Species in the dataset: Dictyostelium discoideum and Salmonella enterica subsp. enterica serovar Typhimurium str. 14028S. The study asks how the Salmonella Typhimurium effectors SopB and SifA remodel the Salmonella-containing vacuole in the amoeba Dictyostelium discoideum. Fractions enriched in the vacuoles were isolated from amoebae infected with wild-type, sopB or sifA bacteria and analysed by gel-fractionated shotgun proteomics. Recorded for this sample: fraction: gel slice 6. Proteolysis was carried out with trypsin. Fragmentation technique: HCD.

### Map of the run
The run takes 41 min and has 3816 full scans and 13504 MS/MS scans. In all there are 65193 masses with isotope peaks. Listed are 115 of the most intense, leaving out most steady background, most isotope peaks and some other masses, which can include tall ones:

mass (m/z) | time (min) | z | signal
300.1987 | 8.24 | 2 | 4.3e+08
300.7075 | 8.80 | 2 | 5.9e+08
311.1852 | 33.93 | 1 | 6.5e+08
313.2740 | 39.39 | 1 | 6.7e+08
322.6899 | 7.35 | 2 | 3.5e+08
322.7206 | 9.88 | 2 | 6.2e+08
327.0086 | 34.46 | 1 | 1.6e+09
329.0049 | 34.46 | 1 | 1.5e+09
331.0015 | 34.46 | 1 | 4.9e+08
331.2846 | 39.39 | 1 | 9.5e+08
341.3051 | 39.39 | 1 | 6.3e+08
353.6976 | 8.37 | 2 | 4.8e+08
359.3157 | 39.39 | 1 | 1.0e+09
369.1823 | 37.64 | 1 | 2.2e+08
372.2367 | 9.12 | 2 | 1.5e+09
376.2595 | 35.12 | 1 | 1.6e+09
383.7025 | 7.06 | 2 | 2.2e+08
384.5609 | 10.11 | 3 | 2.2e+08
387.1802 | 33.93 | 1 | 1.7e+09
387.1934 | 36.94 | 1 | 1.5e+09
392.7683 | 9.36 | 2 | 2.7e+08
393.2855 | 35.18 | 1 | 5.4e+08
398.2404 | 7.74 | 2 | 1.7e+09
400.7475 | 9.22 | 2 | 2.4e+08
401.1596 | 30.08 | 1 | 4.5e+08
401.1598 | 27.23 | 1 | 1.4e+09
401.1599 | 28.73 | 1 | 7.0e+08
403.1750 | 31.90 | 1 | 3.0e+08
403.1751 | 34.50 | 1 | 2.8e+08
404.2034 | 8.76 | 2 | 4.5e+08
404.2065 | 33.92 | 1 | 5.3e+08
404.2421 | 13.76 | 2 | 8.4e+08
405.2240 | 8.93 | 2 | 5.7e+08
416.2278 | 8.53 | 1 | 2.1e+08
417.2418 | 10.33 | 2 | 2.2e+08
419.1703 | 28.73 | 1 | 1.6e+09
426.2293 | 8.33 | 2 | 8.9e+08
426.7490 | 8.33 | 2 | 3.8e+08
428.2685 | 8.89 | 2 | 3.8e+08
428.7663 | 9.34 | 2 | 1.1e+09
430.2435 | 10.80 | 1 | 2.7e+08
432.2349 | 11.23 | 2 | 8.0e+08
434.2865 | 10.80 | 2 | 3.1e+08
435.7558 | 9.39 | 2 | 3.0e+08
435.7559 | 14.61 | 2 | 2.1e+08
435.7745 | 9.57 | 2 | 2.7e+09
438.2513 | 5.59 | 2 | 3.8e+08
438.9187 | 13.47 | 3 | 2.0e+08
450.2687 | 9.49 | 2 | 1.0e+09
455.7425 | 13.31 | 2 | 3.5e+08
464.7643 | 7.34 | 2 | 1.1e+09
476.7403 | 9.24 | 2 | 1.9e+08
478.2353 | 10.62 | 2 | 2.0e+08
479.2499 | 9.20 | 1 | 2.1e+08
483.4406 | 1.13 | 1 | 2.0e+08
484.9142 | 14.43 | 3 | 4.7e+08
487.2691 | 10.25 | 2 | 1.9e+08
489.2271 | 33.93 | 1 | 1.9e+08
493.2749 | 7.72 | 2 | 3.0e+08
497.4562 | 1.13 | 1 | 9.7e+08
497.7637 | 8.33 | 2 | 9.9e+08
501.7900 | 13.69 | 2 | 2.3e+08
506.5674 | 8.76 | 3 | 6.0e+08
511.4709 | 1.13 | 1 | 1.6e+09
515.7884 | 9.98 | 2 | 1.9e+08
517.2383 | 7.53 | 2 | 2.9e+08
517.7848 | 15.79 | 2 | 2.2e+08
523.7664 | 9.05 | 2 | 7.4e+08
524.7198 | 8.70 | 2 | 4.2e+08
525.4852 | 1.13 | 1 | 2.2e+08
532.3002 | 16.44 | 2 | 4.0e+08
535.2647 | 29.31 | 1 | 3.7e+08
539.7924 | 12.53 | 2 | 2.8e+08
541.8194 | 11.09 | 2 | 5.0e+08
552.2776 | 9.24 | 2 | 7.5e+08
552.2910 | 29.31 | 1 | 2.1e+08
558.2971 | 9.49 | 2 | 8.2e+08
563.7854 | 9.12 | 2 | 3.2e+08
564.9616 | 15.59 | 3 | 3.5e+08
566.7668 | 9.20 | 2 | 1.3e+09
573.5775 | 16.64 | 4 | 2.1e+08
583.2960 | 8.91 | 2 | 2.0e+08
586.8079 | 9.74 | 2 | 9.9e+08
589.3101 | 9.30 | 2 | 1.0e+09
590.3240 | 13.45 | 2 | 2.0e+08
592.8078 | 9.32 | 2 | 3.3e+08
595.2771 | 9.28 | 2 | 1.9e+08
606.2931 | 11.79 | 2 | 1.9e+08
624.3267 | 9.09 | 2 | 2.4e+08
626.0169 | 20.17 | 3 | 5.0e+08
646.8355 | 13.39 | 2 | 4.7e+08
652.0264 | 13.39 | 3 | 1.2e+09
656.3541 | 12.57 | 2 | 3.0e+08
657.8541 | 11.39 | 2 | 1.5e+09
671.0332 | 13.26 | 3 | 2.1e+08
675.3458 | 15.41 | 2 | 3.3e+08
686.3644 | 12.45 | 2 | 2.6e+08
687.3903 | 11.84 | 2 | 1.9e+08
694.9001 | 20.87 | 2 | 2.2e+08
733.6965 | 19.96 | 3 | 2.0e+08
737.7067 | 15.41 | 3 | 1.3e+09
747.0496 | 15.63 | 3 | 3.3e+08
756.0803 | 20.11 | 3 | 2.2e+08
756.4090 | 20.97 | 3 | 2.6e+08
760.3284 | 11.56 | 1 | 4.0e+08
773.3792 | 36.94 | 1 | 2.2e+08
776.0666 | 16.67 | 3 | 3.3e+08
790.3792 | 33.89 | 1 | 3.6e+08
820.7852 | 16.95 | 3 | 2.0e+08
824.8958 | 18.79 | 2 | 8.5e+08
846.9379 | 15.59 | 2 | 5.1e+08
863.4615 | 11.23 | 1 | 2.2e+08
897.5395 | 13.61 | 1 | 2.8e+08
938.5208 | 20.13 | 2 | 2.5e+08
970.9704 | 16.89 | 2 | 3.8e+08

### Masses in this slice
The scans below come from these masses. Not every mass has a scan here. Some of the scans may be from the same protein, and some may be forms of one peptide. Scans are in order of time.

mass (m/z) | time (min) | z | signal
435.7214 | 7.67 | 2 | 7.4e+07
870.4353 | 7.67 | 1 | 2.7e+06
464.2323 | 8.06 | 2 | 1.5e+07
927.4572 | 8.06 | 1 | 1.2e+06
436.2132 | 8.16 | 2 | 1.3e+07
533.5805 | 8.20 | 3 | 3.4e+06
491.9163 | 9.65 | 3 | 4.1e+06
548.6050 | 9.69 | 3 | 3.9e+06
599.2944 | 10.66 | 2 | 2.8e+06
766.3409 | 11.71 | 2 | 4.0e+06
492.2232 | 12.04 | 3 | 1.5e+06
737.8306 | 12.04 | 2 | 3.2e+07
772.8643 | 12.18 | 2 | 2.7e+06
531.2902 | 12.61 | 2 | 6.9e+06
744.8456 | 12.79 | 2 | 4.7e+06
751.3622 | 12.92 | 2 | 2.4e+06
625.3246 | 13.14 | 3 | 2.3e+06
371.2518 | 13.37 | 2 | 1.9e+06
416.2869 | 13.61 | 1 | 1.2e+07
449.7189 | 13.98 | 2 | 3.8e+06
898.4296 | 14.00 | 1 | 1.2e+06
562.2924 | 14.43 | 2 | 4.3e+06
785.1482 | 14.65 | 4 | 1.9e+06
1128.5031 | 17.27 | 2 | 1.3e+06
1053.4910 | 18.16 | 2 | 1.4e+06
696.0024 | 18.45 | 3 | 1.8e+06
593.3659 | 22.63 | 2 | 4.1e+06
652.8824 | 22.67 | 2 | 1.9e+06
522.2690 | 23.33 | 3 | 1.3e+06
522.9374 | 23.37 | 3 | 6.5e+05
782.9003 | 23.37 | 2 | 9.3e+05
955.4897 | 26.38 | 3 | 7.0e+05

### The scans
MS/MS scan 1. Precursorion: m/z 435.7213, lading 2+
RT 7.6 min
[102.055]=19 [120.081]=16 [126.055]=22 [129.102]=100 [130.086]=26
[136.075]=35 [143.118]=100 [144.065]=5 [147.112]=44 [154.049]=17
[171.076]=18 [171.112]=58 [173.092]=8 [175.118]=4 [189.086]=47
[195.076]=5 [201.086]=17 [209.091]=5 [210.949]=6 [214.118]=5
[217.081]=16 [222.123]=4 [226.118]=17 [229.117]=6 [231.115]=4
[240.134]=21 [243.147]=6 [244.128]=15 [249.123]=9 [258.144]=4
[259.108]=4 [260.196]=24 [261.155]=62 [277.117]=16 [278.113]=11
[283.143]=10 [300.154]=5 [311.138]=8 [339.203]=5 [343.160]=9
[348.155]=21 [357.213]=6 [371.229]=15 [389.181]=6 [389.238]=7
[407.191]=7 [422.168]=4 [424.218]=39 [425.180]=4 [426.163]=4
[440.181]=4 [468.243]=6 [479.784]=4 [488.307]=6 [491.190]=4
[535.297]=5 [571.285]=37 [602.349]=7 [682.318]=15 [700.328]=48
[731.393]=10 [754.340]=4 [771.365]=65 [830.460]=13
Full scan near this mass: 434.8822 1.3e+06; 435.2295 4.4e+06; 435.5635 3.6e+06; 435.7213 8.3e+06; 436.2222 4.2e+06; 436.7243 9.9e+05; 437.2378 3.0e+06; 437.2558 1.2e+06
Plausible peptides:
1. VAEFYNK: 0.99
Protein: Isocitrate dehydrogenase [NADP], mitochondrial (idhM, Q75JR2)
Explained peaks: [(102.055, "E immonium"), (120.081, "F immonium"), (129.102, "y1-H2O"), (130.086, "y1-NH3"), (136.075, "Y immonium"), (143.118, "a2"), (147.112, "y1"), (171.112, "b2"), (173.092, "internal-AE-CO"), (201.086, "internal-AE"), (243.147, "y2-H2O"), (244.128, "y2-NH3"), (249.123, "internal-EF-CO"), (259.108, "internal-EF-H2O"), (261.155, "y2"), (277.117, "internal-EF"), (278.113, "internal-YN"), (283.143, "internal-FY-CO"), (300.154, "b3"), (311.138, "internal-FY"), (348.155, "internal-AEF"), (407.191, "y3-NH3"), (422.168, "internal-EFY-H2O"), (424.218, "y3"), (425.180, "internal-FYN"), (440.181, "internal-EFY"), (571.285, "y4"), (682.318, "y5-H2O"), (700.328, "y5"), (754.340, "y6-NH3"), (771.365, "y6")]

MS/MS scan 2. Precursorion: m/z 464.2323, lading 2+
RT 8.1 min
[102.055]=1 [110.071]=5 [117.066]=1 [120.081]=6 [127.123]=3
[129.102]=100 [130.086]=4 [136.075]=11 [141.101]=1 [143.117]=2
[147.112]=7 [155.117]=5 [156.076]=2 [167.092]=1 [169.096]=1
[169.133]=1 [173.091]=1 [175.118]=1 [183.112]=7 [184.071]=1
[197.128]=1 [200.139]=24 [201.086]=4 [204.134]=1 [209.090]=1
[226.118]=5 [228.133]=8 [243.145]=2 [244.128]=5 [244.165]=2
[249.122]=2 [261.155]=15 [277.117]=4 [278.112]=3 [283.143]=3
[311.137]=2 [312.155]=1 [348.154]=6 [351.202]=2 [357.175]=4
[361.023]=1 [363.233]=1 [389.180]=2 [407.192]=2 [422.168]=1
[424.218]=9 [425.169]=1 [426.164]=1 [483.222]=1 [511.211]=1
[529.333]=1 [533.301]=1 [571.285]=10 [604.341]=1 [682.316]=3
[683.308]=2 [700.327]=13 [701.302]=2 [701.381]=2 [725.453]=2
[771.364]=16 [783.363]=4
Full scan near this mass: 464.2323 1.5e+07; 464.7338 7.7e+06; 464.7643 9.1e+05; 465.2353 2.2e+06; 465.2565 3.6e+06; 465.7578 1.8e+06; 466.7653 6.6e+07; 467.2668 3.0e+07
Against scan 1, this peptide measures about 57.02 Da heavier. The peaks in common include that scan's y1, y2, y3, y4, y5 and y6. Shifted by that mass: that scan's b2 to 228.133, b3 to 357.175.
Plausible peptides:
1. (cam)-VAEFYNK: 0.85
Protein: Isocitrate dehydrogenase [NADP], mitochondrial (idhM, Q75JR2)
Explained peaks: [(102.055, "E immonium"), (120.081, "F immonium"), (129.102, "a1"), (130.086, "y1-NH3"), (136.075, "Y immonium"), (147.112, "y1"), (173.091, "internal-AE-CO"), (200.139, "a2"), (201.086, "internal-AE"), (228.133, "b2"), (243.145, "y2-H2O"), (244.128, "y2-NH3"), (249.122, "internal-EF-CO"), (261.155, "y2"), (277.117, "internal-EF"), (278.112, "internal-YN"), (283.143, "internal-FY-CO"), (311.137, "internal-FY"), (348.154, "internal-AEF"), (357.175, "b3"), (407.192, "y3-NH3"), (424.218, "y3"), (571.285, "y4"), (682.316, "y5-H2O"), (700.327, "y5"), (771.364, "y6")]

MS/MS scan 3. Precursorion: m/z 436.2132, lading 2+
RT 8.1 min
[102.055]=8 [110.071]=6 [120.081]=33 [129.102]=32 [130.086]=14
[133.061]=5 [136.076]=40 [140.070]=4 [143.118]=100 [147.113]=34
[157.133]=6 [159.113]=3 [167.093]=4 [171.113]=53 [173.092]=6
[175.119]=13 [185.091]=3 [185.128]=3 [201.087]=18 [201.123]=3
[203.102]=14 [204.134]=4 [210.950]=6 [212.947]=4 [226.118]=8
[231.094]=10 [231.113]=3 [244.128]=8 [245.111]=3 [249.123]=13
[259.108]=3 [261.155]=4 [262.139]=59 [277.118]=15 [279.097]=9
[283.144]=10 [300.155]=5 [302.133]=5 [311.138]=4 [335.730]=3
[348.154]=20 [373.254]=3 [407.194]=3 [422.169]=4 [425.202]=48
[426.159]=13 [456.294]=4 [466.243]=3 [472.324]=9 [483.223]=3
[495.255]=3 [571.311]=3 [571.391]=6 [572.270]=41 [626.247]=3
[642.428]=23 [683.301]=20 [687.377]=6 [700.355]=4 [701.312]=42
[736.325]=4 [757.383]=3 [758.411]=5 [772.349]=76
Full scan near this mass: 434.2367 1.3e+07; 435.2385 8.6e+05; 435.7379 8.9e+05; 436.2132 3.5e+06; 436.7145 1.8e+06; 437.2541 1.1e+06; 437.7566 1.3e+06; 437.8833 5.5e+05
Relative to scan 1, this peptide measures about 0.98 Da heavier. The peaks in common include that scan's b2, b3 and y1. Shifted by that mass: scan 1's y2 to 262.139, y3 to 425.202, y4 to 572.270, y5 to 701.312, y6 to 772.349.
Plausible peptides:
1. VAEFYN(deam)K: 0.99
Protein: Isocitrate dehydrogenase [NADP], mitochondrial (idhM, Q75JR2)
Explained peaks: [(102.055, "E immonium"), (120.081, "F immonium"), (129.102, "y1-H2O"), (130.086, "y1-NH3"), (136.076, "Y immonium"), (143.118, "a2"), (147.113, "y1"), (171.113, "b2"), (173.092, "internal-AE-CO"), (201.087, "internal-AE"), (244.128, "y2-H2O"), (245.111, "y2-NH3"), (249.123, "internal-EF-CO"), (259.108, "internal-EF-H2O"), (262.139, "y2"), (277.118, "internal-EF"), (279.097, "internal-YN(deam)"), (283.144, "internal-FY-CO"), (300.155, "b3"), (311.138, "internal-FY"), (348.154, "internal-AEF"), (407.194, "y3-H2O"), (425.202, "y3"), (572.270, "y4"), (683.301, "y5-H2O"), (701.312, "y5"), (772.349, "y6")]

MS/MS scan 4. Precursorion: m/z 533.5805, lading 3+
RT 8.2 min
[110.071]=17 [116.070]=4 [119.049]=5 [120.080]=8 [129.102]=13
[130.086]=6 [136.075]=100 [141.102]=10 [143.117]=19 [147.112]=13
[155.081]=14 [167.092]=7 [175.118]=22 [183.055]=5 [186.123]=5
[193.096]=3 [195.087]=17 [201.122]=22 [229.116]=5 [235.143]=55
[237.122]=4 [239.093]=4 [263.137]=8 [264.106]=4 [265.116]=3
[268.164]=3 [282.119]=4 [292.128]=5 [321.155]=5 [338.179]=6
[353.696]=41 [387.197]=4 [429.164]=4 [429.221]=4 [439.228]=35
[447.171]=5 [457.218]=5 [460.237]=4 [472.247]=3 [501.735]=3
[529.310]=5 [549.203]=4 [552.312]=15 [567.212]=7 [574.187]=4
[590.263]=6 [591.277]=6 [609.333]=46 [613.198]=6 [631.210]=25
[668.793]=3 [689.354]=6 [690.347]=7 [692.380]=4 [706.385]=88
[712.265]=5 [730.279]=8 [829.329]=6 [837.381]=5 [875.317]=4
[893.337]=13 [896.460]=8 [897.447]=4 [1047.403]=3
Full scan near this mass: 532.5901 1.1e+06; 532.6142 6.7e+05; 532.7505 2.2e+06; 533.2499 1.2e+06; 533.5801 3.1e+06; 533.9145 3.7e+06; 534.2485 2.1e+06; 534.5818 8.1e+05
Plausible peptides:
1. YVGHSM(ox)SDPGITYR: 0.99
Protein: Pyruvate dehydrogenase E1 component subunit alpha, mitochondrial (pdhA, Q54C70)
Explained peaks: [(110.071, "H immonium"), (136.075, "Y immonium"), (155.081, "internal-PG"), (167.092, "internal-GH-CO"), (175.118, "y1"), (195.087, "internal-GH"), (229.116, "b4²⁺"), (235.143, "a2"), (237.122, "internal-TY-CO"), (263.137, "b2"), (264.106, "internal-GHS-H2O"), (265.116, "internal-TY"), (268.164, "internal-PGI"), (282.119, "internal-GHS"), (321.155, "y2-NH3"), (338.179, "y2"), (353.696, "y6²⁺"), (429.221, "a4"), (439.228, "y3"), (447.171, "b8²⁺"), (457.218, "b4"), (552.312, "y4"), (609.333, "y5"), (668.793, "y12²⁺"), (689.354, "y6-NH3"), (706.385, "y6"), (875.317, "b8-H2O"), (893.337, "b8"), (1047.403, "b10")]

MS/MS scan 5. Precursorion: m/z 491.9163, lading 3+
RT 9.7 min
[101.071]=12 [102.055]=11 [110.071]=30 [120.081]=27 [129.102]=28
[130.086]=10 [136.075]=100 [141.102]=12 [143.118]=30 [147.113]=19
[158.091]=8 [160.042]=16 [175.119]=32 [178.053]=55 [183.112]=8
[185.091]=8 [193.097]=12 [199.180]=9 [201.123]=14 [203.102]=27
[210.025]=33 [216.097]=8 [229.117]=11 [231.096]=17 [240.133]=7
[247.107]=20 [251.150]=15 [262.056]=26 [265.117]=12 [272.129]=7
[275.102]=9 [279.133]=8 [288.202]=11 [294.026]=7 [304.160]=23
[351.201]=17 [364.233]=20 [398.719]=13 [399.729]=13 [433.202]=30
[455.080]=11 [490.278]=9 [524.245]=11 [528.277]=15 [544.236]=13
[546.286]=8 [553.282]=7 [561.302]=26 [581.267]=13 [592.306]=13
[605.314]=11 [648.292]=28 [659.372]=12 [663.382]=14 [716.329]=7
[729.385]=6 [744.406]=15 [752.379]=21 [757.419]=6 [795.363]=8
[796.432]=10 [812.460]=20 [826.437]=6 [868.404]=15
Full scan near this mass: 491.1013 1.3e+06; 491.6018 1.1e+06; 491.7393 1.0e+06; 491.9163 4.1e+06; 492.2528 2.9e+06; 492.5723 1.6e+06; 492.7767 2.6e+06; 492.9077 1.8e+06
Plausible peptides:
1. ILHLEGYSQEER: 0.85
Protein: Guanine nucleotide-binding protein alpha-7 subunit (gpaG, P34045)
Explained peaks: [(101.071, "Q immonium"), (102.055, "E immonium"), (110.071, "H immonium"), (136.075, "Y immonium"), (158.091, "y1-NH3"), (175.119, "y1"), (199.180, "a2"), (272.129, "y4-H2O²⁺"), (304.160, "y2"), (364.233, "b3"), (433.202, "y3"), (544.236, "y4-NH3"), (648.292, "y5"), (663.382, "b6"), (826.437, "b7")]

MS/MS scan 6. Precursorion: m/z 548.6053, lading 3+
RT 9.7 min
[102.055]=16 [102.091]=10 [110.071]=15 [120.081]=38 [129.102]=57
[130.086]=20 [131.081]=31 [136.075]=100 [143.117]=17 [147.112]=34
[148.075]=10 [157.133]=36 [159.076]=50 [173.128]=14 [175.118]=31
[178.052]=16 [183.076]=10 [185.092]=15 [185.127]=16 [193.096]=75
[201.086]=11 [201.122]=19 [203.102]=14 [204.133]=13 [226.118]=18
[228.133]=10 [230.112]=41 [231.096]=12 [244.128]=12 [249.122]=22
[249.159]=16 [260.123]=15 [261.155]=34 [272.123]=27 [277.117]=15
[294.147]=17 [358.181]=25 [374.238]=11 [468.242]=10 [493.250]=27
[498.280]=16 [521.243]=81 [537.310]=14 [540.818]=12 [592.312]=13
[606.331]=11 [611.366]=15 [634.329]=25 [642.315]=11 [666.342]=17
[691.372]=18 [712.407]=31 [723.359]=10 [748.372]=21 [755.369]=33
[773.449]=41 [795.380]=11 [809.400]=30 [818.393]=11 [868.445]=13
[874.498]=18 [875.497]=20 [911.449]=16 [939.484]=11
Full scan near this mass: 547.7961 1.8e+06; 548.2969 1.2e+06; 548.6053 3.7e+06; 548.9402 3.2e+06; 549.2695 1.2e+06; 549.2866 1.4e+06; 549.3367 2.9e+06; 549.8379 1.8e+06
Plausible peptides:
1. RSNYLNTEEYINK: 0.99
Protein: Isocitrate dehydrogenase [NADP], mitochondrial (idhM, Q75JR2)
Explained peaks: [(102.055, "E immonium"), (129.102, "y1-H2O"), (130.086, "y1-NH3"), (131.081, "y2²⁺"), (136.075, "Y immonium"), (147.112, "y1"), (244.128, "y2-NH3"), (261.155, "y2"), (358.181, "b3"), (374.238, "y3"), (493.250, "a4"), (521.243, "b4"), (606.331, "a5"), (634.329, "b5"), (666.342, "y5"), (748.372, "b6"), (795.380, "y6")]

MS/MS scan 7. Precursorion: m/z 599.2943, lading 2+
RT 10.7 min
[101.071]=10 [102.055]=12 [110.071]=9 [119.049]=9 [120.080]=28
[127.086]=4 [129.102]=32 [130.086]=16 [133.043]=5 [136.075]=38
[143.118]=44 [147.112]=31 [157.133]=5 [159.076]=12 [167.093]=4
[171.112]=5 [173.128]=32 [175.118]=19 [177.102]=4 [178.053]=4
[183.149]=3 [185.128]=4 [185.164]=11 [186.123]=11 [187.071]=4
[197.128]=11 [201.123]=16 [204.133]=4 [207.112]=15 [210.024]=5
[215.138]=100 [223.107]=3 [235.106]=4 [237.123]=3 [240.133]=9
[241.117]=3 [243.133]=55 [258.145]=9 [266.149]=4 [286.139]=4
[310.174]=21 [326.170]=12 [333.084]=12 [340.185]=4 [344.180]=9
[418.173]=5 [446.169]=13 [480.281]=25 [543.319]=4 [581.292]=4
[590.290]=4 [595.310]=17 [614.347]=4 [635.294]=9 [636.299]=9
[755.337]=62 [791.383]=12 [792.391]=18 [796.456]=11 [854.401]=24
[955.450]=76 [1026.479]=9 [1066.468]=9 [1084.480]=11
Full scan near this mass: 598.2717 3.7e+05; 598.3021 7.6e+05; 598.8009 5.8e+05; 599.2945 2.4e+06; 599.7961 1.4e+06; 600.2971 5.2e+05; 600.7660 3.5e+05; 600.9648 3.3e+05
Plausible peptides:
1. LETVC(cam)DGLYK: 0.99
Protein: Pyruvate dehydrogenase E1 component subunit alpha, mitochondrial (pdhA, Q54C70)
Explained peaks: [(102.055, "E immonium"), (129.102, "y1-H2O"), (130.086, "y1-NH3"), (133.043, "C(cam) immonium"), (136.075, "Y immonium"), (143.118, "internal-GL-CO"), (147.112, "y1"), (171.112, "internal-GL"), (173.128, "internal-TV-CO"), (201.123, "internal-TV"), (215.138, "a2"), (243.133, "b2"), (286.139, "internal-DGL"), (310.174, "y2"), (326.170, "b3-H2O"), (333.084, "internal-C(cam)DG"), (344.180, "b3"), (446.169, "internal-C(cam)DGL"), (480.281, "y4"), (590.290, "parent-H2O²⁺"), (595.310, "y5"), (755.337, "y6"), (854.401, "y7"), (955.450, "y8"), (1084.480, "y9")]

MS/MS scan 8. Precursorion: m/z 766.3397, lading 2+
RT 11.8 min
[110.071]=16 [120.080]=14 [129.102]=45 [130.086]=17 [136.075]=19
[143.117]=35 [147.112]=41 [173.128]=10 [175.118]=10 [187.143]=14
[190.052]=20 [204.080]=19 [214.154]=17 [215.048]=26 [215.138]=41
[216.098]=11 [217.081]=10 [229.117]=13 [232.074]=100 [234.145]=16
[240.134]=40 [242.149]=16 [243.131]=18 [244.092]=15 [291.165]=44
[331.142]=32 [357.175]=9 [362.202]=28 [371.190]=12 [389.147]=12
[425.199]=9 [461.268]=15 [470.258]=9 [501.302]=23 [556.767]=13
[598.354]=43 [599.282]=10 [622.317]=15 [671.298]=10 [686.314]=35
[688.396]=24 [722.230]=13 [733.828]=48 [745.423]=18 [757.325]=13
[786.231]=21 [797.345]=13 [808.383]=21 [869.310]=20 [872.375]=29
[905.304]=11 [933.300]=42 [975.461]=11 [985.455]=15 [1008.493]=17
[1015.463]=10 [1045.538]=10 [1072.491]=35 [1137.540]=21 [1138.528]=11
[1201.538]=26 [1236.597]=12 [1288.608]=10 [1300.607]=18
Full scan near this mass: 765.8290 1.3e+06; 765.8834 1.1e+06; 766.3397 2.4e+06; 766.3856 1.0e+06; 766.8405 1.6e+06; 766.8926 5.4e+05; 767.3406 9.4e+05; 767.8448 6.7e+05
Plausible peptides:
1. AC(cam)VESIE(cam)SGFM(ox)TK: 0.90
Protein: Isocitrate dehydrogenase [NADP], mitochondrial (idhM, Q75JR2)
Explained peaks: [(120.080, "F immonium"), (129.102, "y1-H2O"), (130.086, "y1-NH3"), (147.112, "y1"), (204.080, "a2"), (232.074, "b2"), (331.142, "b3"), (389.147, "internal-C(cam)VE"), (599.282, "y5"), (622.317, "y6-CH4SO"), (686.314, "y6"), (757.325, "parent-H2O²⁺"), (808.383, "y7-CH4SO"), (872.375, "y7"), (985.455, "y8"), (1008.493, "y9-CH4SO"), (1072.491, "y9"), (1137.540, "y10-CH4SO"), (1201.538, "y10"), (1236.597, "y11-CH4SO"), (1300.607, "y11")]

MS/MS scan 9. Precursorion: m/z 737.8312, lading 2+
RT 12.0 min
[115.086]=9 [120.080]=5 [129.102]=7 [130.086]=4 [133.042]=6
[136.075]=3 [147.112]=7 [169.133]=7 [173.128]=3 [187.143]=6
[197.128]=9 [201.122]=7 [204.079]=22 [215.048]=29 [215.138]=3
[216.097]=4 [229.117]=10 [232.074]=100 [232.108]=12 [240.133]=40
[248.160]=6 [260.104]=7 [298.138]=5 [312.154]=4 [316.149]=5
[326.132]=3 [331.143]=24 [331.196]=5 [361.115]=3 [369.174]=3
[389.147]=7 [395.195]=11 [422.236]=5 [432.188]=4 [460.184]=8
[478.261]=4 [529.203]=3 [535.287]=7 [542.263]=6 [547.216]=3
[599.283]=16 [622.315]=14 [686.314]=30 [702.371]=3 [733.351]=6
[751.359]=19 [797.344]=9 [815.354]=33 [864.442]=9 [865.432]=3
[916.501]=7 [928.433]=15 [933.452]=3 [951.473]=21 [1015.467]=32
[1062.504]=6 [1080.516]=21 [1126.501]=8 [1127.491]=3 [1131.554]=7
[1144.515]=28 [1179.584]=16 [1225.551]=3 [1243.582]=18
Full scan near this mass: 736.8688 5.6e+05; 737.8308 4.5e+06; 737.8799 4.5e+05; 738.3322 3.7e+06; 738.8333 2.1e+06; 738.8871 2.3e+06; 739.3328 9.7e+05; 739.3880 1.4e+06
Against scan 8, this peptide measures about 57.02 Da lighter. The peaks in common include that scan's b2, b3, y1, y5 and y6. Shifted by that mass: scan 8's y7 to 815.354, y8 to 928.433, y9 to 1015.467, y10 to 1144.515, y11 to 1243.582.
Plausible peptides:
1. AC(cam)VESIESGFM(ox)TK: 0.99
Protein: Isocitrate dehydrogenase [NADP], mitochondrial (idhM, Q75JR2)
Explained peaks: [(120.080, "F immonium"), (129.102, "y1-H2O"), (130.086, "y1-NH3"), (133.042, "C(cam) immonium"), (147.112, "y1"), (173.128, "internal-SI-CO"), (201.122, "internal-SI"), (204.079, "a2"), (229.117, "internal-VE"), (232.074, "b2"), (232.108, "internal-C(cam)V-CO"), (248.160, "y2"), (260.104, "internal-C(cam)V"), (298.138, "internal-VES-H2O"), (316.149, "internal-VES"), (331.143, "b3"), (331.196, "y3-CH4SO"), (389.147, "internal-C(cam)VE"), (395.195, "y3"), (432.188, "a4"), (460.184, "b4"), (478.261, "y4-CH4SO"), (529.203, "b5-H2O"), (535.287, "y5-CH4SO"), (542.263, "y4"), (547.216, "b5"), (599.283, "y5"), (622.315, "y6-CH4SO"), (686.314, "y6"), (751.359, "y7-CH4SO"), (797.344, "y7-H2O"), (815.354, "y7"), (864.442, "y8-CH4SO"), (928.433, "y8"), (951.473, "y9-CH4SO"), (1015.467, "y9"), (1080.516, "y10-CH4SO"), (1126.501, "y10-H2O"), (1127.491, "y10-NH3"), (1144.515, "y10"), (1179.584, "y11-CH4SO"), (1243.582, "y11")]

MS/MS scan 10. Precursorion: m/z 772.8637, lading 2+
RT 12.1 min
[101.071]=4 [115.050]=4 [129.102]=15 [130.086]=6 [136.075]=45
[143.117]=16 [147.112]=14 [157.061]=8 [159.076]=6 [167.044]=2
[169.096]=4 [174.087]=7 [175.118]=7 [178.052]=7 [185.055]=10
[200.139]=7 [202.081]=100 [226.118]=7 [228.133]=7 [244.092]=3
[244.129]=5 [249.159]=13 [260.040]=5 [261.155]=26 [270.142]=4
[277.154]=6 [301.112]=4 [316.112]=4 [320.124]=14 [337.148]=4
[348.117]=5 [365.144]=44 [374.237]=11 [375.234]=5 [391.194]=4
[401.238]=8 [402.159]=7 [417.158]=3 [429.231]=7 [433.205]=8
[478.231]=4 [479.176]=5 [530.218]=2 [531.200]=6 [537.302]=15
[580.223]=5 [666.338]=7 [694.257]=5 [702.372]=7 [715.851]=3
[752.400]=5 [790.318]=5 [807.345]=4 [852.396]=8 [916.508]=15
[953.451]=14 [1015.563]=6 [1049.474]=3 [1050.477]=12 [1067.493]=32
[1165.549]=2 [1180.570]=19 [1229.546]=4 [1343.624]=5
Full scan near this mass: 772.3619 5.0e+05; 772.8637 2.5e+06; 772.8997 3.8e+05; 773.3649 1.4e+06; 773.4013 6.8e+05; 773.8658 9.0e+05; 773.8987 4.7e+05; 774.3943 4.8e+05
Compared with scan 6, this peptide measures about 99.08 Da lighter. Recurring here: that scan's y1, y2, y3 and y5.
Plausible peptides:
1. SNYLNTE(cam)EYINK: 0.70
Protein: Isocitrate dehydrogenase [NADP], mitochondrial (idhM, Q75JR2), if the peptide is right
Explained peaks: [(129.102, "y1-H2O"), (130.086, "y1-NH3"), (136.075, "Y immonium"), (147.112, "y1"), (174.087, "a2"), (185.055, "b2-NH3"), (200.139, "internal-LN-CO"), (202.081, "b2"), (228.133, "internal-LN"), (244.129, "y2-NH3"), (249.159, "internal-YL-CO"), (261.155, "y2"), (277.154, "internal-YL"), (316.112, "internal-E(cam)E"), (337.148, "a3"), (348.117, "b3-NH3"), (365.144, "b3"), (374.237, "y3"), (391.194, "internal-NYL"), (402.159, "internal-NTE(cam)"), (417.158, "internal-TE(cam)E"), (478.231, "b4"), (479.176, "internal-E(cam)EY"), (531.200, "internal-NTE(cam)E"), (537.302, "y4"), (580.223, "internal-TE(cam)EY"), (666.338, "y5"), (852.396, "y6"), (953.451, "y7"), (1049.474, "y8-H2O"), (1050.477, "y8-NH3"), (1067.493, "y8"), (1180.570, "y9"), (1343.624, "y10")]

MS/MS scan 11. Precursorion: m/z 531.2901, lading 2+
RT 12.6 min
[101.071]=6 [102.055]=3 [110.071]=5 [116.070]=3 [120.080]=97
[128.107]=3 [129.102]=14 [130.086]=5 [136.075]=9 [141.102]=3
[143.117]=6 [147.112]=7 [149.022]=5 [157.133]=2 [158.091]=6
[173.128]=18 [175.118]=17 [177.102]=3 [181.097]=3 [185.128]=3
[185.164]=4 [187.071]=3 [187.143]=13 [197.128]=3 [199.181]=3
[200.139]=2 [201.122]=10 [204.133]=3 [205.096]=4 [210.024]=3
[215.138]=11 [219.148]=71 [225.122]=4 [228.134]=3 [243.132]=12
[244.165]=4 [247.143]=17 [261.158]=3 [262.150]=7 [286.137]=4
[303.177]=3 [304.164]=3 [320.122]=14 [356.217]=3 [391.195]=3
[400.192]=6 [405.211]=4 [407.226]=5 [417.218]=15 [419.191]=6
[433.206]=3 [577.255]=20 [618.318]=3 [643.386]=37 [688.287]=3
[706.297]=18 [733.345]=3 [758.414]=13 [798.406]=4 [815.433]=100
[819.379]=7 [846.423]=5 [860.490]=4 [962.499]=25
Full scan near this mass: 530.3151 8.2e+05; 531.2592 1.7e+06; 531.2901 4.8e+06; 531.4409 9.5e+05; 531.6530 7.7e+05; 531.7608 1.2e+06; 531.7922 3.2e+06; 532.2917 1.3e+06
Plausible peptides:
1. VFGDIINQR: 0.99
Protein: Guanine nucleotide-binding protein alpha-7 subunit (gpaG, P34045)
Explained peaks: [(101.071, "Q immonium"), (120.080, "F immonium"), (158.091, "y1-NH3"), (175.118, "y1"), (177.102, "internal-FG-CO"), (200.139, "internal-IN-CO"), (205.096, "internal-FG"), (219.148, "a2"), (228.134, "internal-IN"), (247.143, "b2"), (286.137, "internal-GDI"), (303.177, "y2"), (304.164, "b3"), (320.122, "internal-FGD"), (391.195, "a4"), (400.192, "y3-NH3"), (417.218, "y3"), (419.191, "b4"), (433.206, "internal-FGDI"), (643.386, "y5"), (758.414, "y6"), (798.406, "y7-NH3"), (815.433, "y7"), (962.499, "y8")]

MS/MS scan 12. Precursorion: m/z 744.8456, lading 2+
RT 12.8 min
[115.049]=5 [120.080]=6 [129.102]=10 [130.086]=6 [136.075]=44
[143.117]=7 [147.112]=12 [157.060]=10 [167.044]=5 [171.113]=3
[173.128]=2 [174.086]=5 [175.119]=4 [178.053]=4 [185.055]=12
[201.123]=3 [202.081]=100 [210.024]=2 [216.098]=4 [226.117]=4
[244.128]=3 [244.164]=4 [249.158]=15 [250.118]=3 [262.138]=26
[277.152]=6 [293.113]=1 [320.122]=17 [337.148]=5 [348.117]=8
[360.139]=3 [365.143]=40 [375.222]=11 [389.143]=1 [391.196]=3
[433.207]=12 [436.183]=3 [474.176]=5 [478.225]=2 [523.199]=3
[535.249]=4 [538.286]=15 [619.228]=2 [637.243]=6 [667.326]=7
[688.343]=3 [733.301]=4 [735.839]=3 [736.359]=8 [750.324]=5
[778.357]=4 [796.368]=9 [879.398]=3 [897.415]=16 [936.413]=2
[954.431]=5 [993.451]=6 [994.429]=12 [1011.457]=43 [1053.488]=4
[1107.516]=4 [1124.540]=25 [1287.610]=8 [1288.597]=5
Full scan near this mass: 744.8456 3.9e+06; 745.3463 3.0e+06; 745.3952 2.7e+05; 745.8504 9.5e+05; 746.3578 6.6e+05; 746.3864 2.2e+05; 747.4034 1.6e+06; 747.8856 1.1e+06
Plausible peptides:
1. SNYLNTEEYIN(deam)K: 0.99
Protein: Isocitrate dehydrogenase [NADP], mitochondrial (idhM, Q75JR2)
Explained peaks: [(129.102, "y1-H2O"), (130.086, "y1-NH3"), (136.075, "Y immonium"), (147.112, "y1"), (174.086, "a2"), (185.055, "b2-NH3"), (202.081, "b2"), (216.098, "internal-NT"), (244.128, "y2-H2O"), (249.158, "internal-YL-CO"), (262.138, "y2"), (277.152, "internal-YL"), (293.113, "internal-EY"), (337.148, "a3"), (348.117, "b3-NH3"), (360.139, "internal-TEE"), (365.143, "b3"), (375.222, "y3"), (391.196, "internal-NYL"), (478.225, "b4"), (523.199, "internal-TEEY"), (538.286, "y4"), (667.326, "y5"), (735.839, "parent-H2O²⁺"), (778.357, "y6-H2O"), (796.368, "y6"), (879.398, "y7-H2O"), (897.415, "y7"), (993.451, "y8-H2O"), (994.429, "y8-NH3"), (1011.457, "y8"), (1107.516, "y9-NH3"), (1124.540, "y9"), (1287.610, "y10")]

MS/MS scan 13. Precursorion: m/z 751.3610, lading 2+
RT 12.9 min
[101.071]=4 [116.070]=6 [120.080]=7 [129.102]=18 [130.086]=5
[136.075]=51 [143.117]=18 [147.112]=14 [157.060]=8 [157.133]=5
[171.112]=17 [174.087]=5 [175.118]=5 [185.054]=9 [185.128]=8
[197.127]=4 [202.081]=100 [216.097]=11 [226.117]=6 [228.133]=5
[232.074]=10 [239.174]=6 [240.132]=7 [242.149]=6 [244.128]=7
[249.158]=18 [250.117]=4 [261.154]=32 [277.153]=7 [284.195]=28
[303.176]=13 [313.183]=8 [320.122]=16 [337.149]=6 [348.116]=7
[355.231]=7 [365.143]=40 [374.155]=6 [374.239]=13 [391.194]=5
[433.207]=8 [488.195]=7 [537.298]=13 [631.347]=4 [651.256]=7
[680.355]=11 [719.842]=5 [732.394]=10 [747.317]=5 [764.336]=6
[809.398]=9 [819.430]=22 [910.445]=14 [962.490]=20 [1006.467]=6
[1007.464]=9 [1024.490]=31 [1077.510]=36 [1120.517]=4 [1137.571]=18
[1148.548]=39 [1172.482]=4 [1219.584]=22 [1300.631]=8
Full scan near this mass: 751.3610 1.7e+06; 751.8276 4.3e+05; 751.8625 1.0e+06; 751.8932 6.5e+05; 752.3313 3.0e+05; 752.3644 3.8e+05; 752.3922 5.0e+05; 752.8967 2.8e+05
Relative to scan 12, the neutral mass is about 13.03 Da heavier. Shared peaks include that scan's b2, b3 and y1. Moved by the same mass: that scan's y5 to 680.355, y6 to 809.398, y7 to 910.445, y8 to 1024.490, y9 to 1137.571.
Plausible peptides:
1. SNYLNTEE(me)YINK: 0.85
2. SNYLNTE(me)EYINK: 0.05
The fragments leave the site open.
Protein: Isocitrate dehydrogenase [NADP], mitochondrial (idhM, Q75JR2)
Explained peaks for the first candidate: [(129.102, "y1-H2O"), (130.086, "y1-NH3"), (136.075, "Y immonium"), (147.112, "y1"), (174.087, "a2"), (185.054, "b2-NH3"), (202.081, "b2"), (216.097, "internal-NT"), (228.133, "internal-LN"), (244.128, "y2-NH3"), (249.158, "internal-YL-CO"), (261.154, "y2"), (277.153, "internal-YL"), (337.149, "a3"), (348.116, "b3-NH3"), (365.143, "b3"), (374.155, "internal-TEE(me)"), (374.239, "y3"), (391.194, "internal-NYL"), (488.195, "internal-NTEE(me)"), (537.298, "y4"), (680.355, "y5"), (809.398, "y6"), (910.445, "y7"), (1007.464, "y8-NH3"), (1024.490, "y8"), (1137.571, "y9"), (1300.631, "y10")]

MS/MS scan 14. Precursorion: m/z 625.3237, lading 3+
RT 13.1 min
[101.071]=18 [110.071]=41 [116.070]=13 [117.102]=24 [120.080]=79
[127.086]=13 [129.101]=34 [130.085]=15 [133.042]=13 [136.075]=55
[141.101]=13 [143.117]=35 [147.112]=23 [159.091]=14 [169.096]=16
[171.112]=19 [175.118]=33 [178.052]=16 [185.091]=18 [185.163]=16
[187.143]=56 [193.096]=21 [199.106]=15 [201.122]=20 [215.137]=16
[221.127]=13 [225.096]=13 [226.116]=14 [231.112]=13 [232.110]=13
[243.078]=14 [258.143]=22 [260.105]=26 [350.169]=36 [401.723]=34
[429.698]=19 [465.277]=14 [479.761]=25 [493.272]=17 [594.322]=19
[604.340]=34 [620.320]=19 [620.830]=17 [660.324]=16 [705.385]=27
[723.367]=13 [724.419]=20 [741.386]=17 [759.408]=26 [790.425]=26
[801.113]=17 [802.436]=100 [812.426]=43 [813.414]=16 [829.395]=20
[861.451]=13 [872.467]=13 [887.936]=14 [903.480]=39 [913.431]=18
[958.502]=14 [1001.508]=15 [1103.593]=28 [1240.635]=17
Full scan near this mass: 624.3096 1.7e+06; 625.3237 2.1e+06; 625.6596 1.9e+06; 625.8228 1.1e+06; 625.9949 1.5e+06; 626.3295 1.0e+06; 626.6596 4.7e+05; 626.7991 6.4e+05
Plausible peptides:
1. VC(cam)NFIHSITPTSTQIR: 0.99
Protein: Aminotransferase class I/classII domain-containing protein (DDB_G0282867, Q54RW8)
Explained peaks: [(101.071, "Q immonium"), (110.071, "H immonium"), (120.080, "F immonium"), (133.042, "C(cam) immonium"), (175.118, "y1"), (232.110, "a2"), (260.105, "b2"), (401.723, "y7²⁺"), (429.698, "b7²⁺"), (604.340, "y5"), (620.830, "y11²⁺"), (705.385, "y6"), (802.436, "y7"), (887.936, "y15²⁺"), (903.480, "y8"), (1103.593, "y10")]

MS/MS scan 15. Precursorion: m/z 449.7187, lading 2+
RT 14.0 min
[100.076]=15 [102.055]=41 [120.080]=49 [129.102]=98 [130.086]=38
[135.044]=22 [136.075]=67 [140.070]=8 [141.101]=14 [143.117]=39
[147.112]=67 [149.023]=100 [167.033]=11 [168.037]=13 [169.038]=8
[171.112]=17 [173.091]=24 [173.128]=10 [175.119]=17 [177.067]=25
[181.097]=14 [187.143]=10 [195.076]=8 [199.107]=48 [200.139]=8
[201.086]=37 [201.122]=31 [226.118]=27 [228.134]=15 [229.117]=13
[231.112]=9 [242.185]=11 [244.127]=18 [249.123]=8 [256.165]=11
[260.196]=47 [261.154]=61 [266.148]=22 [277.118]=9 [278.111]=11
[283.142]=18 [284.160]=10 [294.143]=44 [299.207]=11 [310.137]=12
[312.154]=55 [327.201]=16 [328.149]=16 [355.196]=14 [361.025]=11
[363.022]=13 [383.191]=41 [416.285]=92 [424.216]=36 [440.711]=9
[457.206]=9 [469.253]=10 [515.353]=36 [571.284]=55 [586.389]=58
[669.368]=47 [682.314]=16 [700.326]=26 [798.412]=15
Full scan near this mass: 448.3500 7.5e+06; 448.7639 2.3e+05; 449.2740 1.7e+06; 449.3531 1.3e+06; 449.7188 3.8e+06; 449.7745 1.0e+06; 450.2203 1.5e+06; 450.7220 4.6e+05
Relative to scan 1, this peptide measures about 27.99 Da heavier. Shared peaks include that scan's y1, y2, y3, y4 and y5. Shifted by that mass: that scan's b2 to 199.107, b3 to 328.149.
Plausible peptides:
1. (fo)-VAEFYNK: 0.85
Protein: Isocitrate dehydrogenase [NADP], mitochondrial (idhM, Q75JR2)
Explained peaks: [(100.076, "a1"), (102.055, "E immonium"), (120.080, "F immonium"), (129.102, "y1-H2O"), (130.086, "y1-NH3"), (136.075, "Y immonium"), (147.112, "y1"), (171.112, "a2"), (181.097, "b2-H2O"), (199.107, "b2"), (244.127, "y2-NH3"), (261.154, "y2"), (310.137, "b3-H2O"), (328.149, "b3"), (424.216, "y3"), (440.711, "parent-H2O²⁺"), (457.206, "b4-H2O"), (571.284, "y4"), (682.314, "y5-H2O"), (700.326, "y5")]

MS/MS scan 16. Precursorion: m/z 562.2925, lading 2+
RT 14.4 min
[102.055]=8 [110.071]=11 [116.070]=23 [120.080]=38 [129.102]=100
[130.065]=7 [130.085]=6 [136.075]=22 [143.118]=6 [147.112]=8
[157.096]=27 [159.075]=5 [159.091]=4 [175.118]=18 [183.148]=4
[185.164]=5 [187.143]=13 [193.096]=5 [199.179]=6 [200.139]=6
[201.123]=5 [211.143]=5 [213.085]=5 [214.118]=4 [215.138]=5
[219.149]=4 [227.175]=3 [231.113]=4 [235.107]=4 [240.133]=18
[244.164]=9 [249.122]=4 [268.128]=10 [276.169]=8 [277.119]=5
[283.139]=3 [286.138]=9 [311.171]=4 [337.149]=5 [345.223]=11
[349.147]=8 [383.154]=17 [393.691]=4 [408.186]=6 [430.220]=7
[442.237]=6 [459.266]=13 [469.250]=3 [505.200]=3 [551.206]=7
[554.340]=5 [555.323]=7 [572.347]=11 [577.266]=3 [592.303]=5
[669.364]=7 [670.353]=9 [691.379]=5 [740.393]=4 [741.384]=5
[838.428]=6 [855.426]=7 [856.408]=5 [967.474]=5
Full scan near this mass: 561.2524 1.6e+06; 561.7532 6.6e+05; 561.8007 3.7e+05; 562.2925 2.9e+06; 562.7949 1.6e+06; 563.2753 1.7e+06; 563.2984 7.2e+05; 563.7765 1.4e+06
Plausible peptides:
1. GVEFVNSFKP: 0.98
Protein: Pyruvate dehydrogenase E1 component subunit alpha, mitochondrial (pdhA, Q54C70)
Explained peaks: [(102.055, "E immonium"), (116.070, "y1"), (120.080, "F immonium"), (129.102, "a2"), (157.096, "b2"), (244.164, "y2"), (268.128, "b3-H2O"), (286.138, "b3"), (349.147, "internal-NSF"), (592.303, "y5"), (691.379, "y6"), (838.428, "y7"), (967.474, "y8")]

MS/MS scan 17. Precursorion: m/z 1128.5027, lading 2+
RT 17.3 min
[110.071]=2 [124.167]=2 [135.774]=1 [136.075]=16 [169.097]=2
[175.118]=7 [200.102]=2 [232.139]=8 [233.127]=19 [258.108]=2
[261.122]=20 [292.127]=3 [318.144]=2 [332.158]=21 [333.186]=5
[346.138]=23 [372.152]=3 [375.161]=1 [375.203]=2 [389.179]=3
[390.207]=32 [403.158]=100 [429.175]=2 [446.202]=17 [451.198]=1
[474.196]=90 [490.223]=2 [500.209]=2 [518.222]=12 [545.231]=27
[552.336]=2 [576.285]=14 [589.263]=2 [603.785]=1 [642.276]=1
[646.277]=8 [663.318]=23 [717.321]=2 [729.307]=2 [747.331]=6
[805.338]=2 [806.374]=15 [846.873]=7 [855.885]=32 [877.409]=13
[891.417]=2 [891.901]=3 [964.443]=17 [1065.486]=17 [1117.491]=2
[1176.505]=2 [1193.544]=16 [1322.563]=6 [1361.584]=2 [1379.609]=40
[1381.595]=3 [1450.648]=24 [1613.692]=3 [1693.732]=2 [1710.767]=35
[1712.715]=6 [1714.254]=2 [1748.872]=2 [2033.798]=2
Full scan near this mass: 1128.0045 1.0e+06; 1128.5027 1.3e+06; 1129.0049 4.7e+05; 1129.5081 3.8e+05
Plausible peptides: no peptide assigned

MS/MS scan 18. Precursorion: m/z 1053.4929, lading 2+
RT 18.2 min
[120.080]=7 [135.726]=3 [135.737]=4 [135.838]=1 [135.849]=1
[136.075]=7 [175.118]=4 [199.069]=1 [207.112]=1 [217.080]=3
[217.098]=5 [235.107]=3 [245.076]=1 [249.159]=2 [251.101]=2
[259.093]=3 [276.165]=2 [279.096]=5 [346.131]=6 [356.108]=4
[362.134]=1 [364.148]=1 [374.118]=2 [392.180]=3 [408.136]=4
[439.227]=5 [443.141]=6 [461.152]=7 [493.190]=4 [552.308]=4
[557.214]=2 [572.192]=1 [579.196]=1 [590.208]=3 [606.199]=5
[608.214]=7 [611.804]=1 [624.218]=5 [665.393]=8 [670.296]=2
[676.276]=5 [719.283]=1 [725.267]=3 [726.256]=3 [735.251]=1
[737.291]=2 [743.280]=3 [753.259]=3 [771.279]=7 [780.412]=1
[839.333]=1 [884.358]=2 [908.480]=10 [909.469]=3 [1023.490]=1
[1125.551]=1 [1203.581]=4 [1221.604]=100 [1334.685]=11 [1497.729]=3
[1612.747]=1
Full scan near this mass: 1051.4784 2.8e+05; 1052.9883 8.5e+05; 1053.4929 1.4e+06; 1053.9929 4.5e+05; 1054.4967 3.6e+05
Plausible peptides:
1. FSEEDYIPTDQDILYTR at M+1: 0.99
Protein: Guanine nucleotide-binding protein alpha-7 subunit (gpaG, P34045)
Explained peaks: [(120.080, "F immonium"), (136.075, "Y immonium"), (175.118, "y1"), (199.069, "internal-SE-H2O"), (207.112, "a2"), (217.080, "internal-SE"), (217.098, "b2-H2O"), (235.107, "b2"), (245.076, "internal-ED"), (251.101, "internal-DY-CO"), (259.093, "internal-EE"), (276.165, "y2"), (279.096, "internal-DY"), (346.131, "b3-H2O"), (356.108, "internal-EED-H2O"), (364.148, "b3"), (374.118, "internal-EED"), (392.180, "internal-DYI"), (408.136, "internal-EDY"), (439.227, "y3"), (461.152, "internal-SEED"), (493.190, "b4"), (552.308, "y4"), (557.214, "internal-PTDQD"), (590.208, "b5-H2O"), (608.214, "b5"), (665.393, "y5"), (670.296, "internal-PTDQDI"), (743.280, "a6"), (753.259, "b6-H2O"), (771.279, "b6"), (780.412, "y6"), (884.358, "b7"), (908.480, "y7"), (1023.490, "y8"), (1203.581, "y10-H2O"), (1221.604, "y10"), (1334.685, "y11"), (1497.729, "y12")]

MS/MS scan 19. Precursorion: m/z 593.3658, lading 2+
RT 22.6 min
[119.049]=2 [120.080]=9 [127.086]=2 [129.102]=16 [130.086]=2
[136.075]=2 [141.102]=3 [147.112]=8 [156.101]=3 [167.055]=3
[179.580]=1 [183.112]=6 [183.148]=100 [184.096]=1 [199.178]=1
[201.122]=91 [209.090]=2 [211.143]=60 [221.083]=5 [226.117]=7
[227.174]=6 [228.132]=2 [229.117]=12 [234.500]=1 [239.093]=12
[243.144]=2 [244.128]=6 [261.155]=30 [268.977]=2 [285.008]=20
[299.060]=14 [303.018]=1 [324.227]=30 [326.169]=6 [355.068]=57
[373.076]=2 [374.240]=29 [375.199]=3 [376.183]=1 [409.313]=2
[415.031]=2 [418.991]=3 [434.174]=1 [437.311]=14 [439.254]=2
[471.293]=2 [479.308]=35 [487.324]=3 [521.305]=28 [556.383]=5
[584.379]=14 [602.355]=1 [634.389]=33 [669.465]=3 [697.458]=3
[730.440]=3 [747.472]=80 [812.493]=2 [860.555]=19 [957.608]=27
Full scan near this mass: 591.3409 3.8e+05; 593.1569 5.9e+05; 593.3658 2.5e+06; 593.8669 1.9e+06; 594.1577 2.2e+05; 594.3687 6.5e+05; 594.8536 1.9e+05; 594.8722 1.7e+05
Plausible peptides:
1. DIPIILFLNK: 0.99
Protein: Guanine nucleotide-binding protein alpha-7 subunit (gpaG, P34045)
Explained peaks: [(120.080, "F immonium"), (129.102, "y1-H2O"), (130.086, "y1-NH3"), (147.112, "y1"), (183.148, "internal-IP-CO"), (199.178, "internal-II-CO"), (201.122, "a2"), (211.143, "internal-IP"), (227.174, "internal-II"), (228.132, "internal-LN"), (229.117, "b2"), (243.144, "y2-H2O"), (244.128, "y2-NH3"), (261.155, "y2"), (324.227, "internal-IPI"), (326.169, "b3"), (374.240, "y3"), (375.199, "internal-FLN"), (437.311, "internal-IPII"), (439.254, "b4"), (479.308, "y8²⁺"), (487.324, "internal-IILF"), (521.305, "y4"), (584.379, "internal-PIILF"), (634.389, "y5"), (697.458, "internal-PIILFL"), (730.440, "y6-NH3"), (747.472, "y6"), (812.493, "b7"), (860.555, "y7"), (957.608, "y8")]

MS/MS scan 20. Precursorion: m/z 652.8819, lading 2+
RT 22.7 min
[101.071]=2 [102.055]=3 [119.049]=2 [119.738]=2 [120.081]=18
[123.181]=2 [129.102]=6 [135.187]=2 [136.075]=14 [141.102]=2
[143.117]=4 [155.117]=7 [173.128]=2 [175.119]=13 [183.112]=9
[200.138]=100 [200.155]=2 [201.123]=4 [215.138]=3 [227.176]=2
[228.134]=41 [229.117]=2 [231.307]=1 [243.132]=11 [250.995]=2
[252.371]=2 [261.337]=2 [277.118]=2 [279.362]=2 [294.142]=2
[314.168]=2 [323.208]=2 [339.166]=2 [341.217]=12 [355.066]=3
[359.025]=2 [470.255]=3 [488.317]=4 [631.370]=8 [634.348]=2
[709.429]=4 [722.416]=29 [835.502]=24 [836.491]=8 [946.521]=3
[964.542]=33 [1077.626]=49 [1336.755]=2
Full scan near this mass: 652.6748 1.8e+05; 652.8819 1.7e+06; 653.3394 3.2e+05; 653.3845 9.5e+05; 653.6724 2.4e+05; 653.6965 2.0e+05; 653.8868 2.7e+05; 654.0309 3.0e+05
Plausible peptides:
1. NIIEIAYSIIR: 0.95
Protein: Guanine nucleotide-binding protein alpha-7 subunit (gpaG, P34045)
Explained peaks: [(102.055, "E immonium"), (136.075, "Y immonium"), (173.128, "internal-SI-CO"), (175.119, "y1"), (183.112, "internal-SI-H2O"), (200.138, "a2"), (201.123, "internal-SI"), (215.138, "internal-IE-CO"), (227.176, "internal-II"), (228.134, "b2"), (243.132, "internal-IE"), (314.168, "internal-EIA"), (323.208, "b3-H2O"), (341.217, "b3"), (470.255, "b4"), (488.317, "y4"), (634.348, "y5-NH3"), (722.416, "y6"), (835.502, "y7"), (964.542, "y8"), (1077.626, "y9")]

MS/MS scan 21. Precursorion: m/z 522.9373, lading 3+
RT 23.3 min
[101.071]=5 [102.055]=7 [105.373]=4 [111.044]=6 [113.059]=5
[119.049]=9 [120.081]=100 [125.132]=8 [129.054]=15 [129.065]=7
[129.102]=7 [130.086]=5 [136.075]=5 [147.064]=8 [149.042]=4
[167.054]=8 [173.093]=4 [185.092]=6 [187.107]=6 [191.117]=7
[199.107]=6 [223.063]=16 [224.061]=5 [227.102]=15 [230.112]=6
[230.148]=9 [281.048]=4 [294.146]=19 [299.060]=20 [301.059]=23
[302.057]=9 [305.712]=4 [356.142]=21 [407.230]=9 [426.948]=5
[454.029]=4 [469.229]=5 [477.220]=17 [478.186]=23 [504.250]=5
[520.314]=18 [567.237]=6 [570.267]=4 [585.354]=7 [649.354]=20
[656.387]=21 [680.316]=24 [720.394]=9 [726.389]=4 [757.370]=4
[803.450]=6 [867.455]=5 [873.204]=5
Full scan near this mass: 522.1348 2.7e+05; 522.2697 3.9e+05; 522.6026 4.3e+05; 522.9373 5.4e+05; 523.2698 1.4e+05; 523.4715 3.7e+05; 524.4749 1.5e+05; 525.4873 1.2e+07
Plausible peptides:
1. GATPEEIFAELLM(ox)K at M+2: 0.99
Protein: Pyruvate dehydrogenase E1 component subunit alpha, mitochondrial (pdhA, Q54C70)
Explained peaks: [(101.071, "a2"), (102.055, "E immonium"), (120.081, "F immonium"), (129.065, "b2"), (129.102, "y1-H2O"), (130.086, "y1-NH3"), (230.112, "b3"), (230.148, "y2-CH4SO"), (294.146, "y2"), (356.142, "internal-PEE"), (407.230, "y3"), (469.229, "internal-PEEI"), (520.314, "y4"), (567.237, "b6-H2O"), (585.354, "y5-CH4SO"), (649.354, "y5"), (680.316, "b7-H2O"), (720.394, "y6"), (867.455, "y7")]

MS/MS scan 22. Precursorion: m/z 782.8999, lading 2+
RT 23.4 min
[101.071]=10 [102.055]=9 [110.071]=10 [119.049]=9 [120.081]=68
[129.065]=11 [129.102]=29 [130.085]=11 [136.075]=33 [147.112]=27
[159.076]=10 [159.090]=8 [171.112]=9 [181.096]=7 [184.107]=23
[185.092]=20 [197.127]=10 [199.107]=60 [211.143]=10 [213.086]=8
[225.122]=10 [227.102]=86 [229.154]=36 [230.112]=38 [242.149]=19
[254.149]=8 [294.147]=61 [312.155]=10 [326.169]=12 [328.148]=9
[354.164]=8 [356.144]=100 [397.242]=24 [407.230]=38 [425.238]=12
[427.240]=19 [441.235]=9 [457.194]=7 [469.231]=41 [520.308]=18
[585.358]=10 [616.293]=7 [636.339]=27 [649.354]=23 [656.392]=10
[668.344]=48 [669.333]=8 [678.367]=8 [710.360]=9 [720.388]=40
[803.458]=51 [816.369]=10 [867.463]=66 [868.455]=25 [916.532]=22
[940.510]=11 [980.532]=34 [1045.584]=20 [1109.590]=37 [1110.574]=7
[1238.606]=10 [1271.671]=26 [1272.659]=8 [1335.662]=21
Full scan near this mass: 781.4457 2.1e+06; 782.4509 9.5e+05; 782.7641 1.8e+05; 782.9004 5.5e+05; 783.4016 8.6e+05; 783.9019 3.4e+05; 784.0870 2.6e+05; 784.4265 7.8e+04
Plausible peptides:
1. GATPEEIFAELLM(ox)K: 0.99
Protein: Pyruvate dehydrogenase E1 component subunit alpha, mitochondrial (pdhA, Q54C70)
Explained peaks: [(101.071, "a2"), (102.055, "E immonium"), (120.081, "F immonium"), (129.065, "b2"), (129.102, "y1-H2O"), (130.085, "y1-NH3"), (147.112, "y1"), (171.112, "internal-TP-CO"), (181.096, "internal-TP-H2O"), (199.107, "internal-TP"), (227.102, "internal-PE"), (230.112, "b3"), (294.147, "y2"), (328.148, "internal-TPE"), (356.144, "internal-PEE"), (407.230, "y3"), (457.194, "internal-TPEE"), (469.231, "internal-PEEI"), (520.308, "y4"), (585.358, "y5-CH4SO"), (616.293, "internal-PEEIF"), (649.354, "y5"), (656.392, "y6-CH4SO"), (668.344, "y11²⁺"), (710.360, "y12-NH3²⁺"), (720.388, "y6"), (803.458, "y7-CH4SO"), (867.463, "y7"), (980.532, "y8"), (1045.584, "y9-CH4SO"), (1109.590, "y9"), (1335.662, "y11")]

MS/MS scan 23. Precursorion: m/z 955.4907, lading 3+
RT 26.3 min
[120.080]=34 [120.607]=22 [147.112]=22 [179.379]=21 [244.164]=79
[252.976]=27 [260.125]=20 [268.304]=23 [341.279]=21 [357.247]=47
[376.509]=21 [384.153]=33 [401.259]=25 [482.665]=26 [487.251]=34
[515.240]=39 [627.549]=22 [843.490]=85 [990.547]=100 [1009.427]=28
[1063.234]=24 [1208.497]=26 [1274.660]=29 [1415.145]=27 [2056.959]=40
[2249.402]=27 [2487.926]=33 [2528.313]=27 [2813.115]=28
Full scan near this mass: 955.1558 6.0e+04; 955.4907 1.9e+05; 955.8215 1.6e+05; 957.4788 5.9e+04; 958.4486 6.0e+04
Plausible peptides:
1. DATNILFVESSSNPNGNIFPFEILPK at M+1: 0.60
Protein: Aminotransferase class I/classII domain-containing protein (DDB_G0282867, Q54RW8), if the peptide is right
Explained peaks: [(120.080, "F immonium"), (147.112, "y1"), (244.164, "y2"), (260.125, "a3"), (357.247, "y3"), (384.153, "b4-H2O"), (487.251, "a5"), (515.240, "b5"), (843.490, "y7"), (990.547, "y8")]

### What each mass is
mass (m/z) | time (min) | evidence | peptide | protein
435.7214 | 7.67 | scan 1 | VAEFYNK | idhM
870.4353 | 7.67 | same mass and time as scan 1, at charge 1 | VAEFYNK | idhM
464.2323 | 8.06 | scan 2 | (cam)-VAEFYNK | idhM
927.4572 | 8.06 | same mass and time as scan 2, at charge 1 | (cam)-VAEFYNK | idhM
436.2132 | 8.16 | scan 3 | VAEFYN(deam)K | idhM
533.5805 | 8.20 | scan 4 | YVGHSM(ox)SDPGITYR | pdhA
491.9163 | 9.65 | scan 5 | ILHLEGYSQEER | gpaG
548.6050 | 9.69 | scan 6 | RSNYLNTEEYINK | idhM
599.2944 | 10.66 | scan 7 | LETVC(cam)DGLYK | pdhA
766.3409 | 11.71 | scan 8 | AC(cam)VESIE(cam)SGFM(ox)TK | idhM
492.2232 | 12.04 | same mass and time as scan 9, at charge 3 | AC(cam)VESIESGFM(ox)TK | idhM
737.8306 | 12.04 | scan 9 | AC(cam)VESIESGFM(ox)TK | idhM
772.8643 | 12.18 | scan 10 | SNYLNTE(cam)EYINK (uncertain) | idhM, if the peptide is right
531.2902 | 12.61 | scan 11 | VFGDIINQR | gpaG
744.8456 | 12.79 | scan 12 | SNYLNTEEYIN(deam)K | idhM
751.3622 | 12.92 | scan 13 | SNYLNTEE(me)YINK (site uncertain) | idhM
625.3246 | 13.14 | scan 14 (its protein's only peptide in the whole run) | VC(cam)NFIHSITPTSTQIR | Aminotransferase class I/classII domain-containing protein (Q54RW8) (rests on one peptide)
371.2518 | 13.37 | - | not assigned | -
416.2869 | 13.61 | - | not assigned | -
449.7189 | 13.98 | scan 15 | (fo)-VAEFYNK | idhM
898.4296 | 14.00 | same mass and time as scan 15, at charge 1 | (fo)-VAEFYNK | idhM
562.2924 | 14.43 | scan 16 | GVEFVNSFKP | pdhA
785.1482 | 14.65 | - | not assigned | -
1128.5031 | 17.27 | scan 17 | not assigned | -
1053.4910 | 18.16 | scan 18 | FSEEDYIPTDQDILYTR at M+1 | gpaG
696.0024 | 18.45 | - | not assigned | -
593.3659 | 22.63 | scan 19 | DIPIILFLNK | gpaG
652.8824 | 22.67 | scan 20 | NIIEIAYSIIR | gpaG
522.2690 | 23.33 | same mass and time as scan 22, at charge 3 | GATPEEIFAELLM(ox)K | pdhA
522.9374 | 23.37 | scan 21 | GATPEEIFAELLM(ox)K at M+2 | pdhA
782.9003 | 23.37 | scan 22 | GATPEEIFAELLM(ox)K | pdhA
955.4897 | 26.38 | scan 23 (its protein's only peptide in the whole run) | DATNILFVESSSNPNGNIFPFEILPK at M+1 (uncertain) | Aminotransferase class I/classII domain-containing protein (Q54RW8), if the peptide is right (rests on one peptide)

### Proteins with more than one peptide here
- Scans 1, 2, 3, 6, 8, 9, 12, 13 and 15: 4 peptides of Isocitrate dehydrogenase [NADP], mitochondrial (idhM, Q75JR2). These scans cover residues 382-394 and 407-426 of its 428 residues. Scan 10 may belong here too.
- Scans 4, 7, 16, 21 and 22: 4 peptides of Pyruvate dehydrogenase E1 component subunit alpha, mitochondrial (pdhA, Q54C70). These scans cover residues 65-74, 119-132, 280-293 and 368-377 of its 377 residues.
- Scans 5, 11, 18, 19 and 20: 5 peptides of Guanine nucleotide-binding protein alpha-7 subunit (gpaG, P34045). These scans cover residues 93-104, 114-124, 200-216, 287-295 and 299-308 of its 390 residues.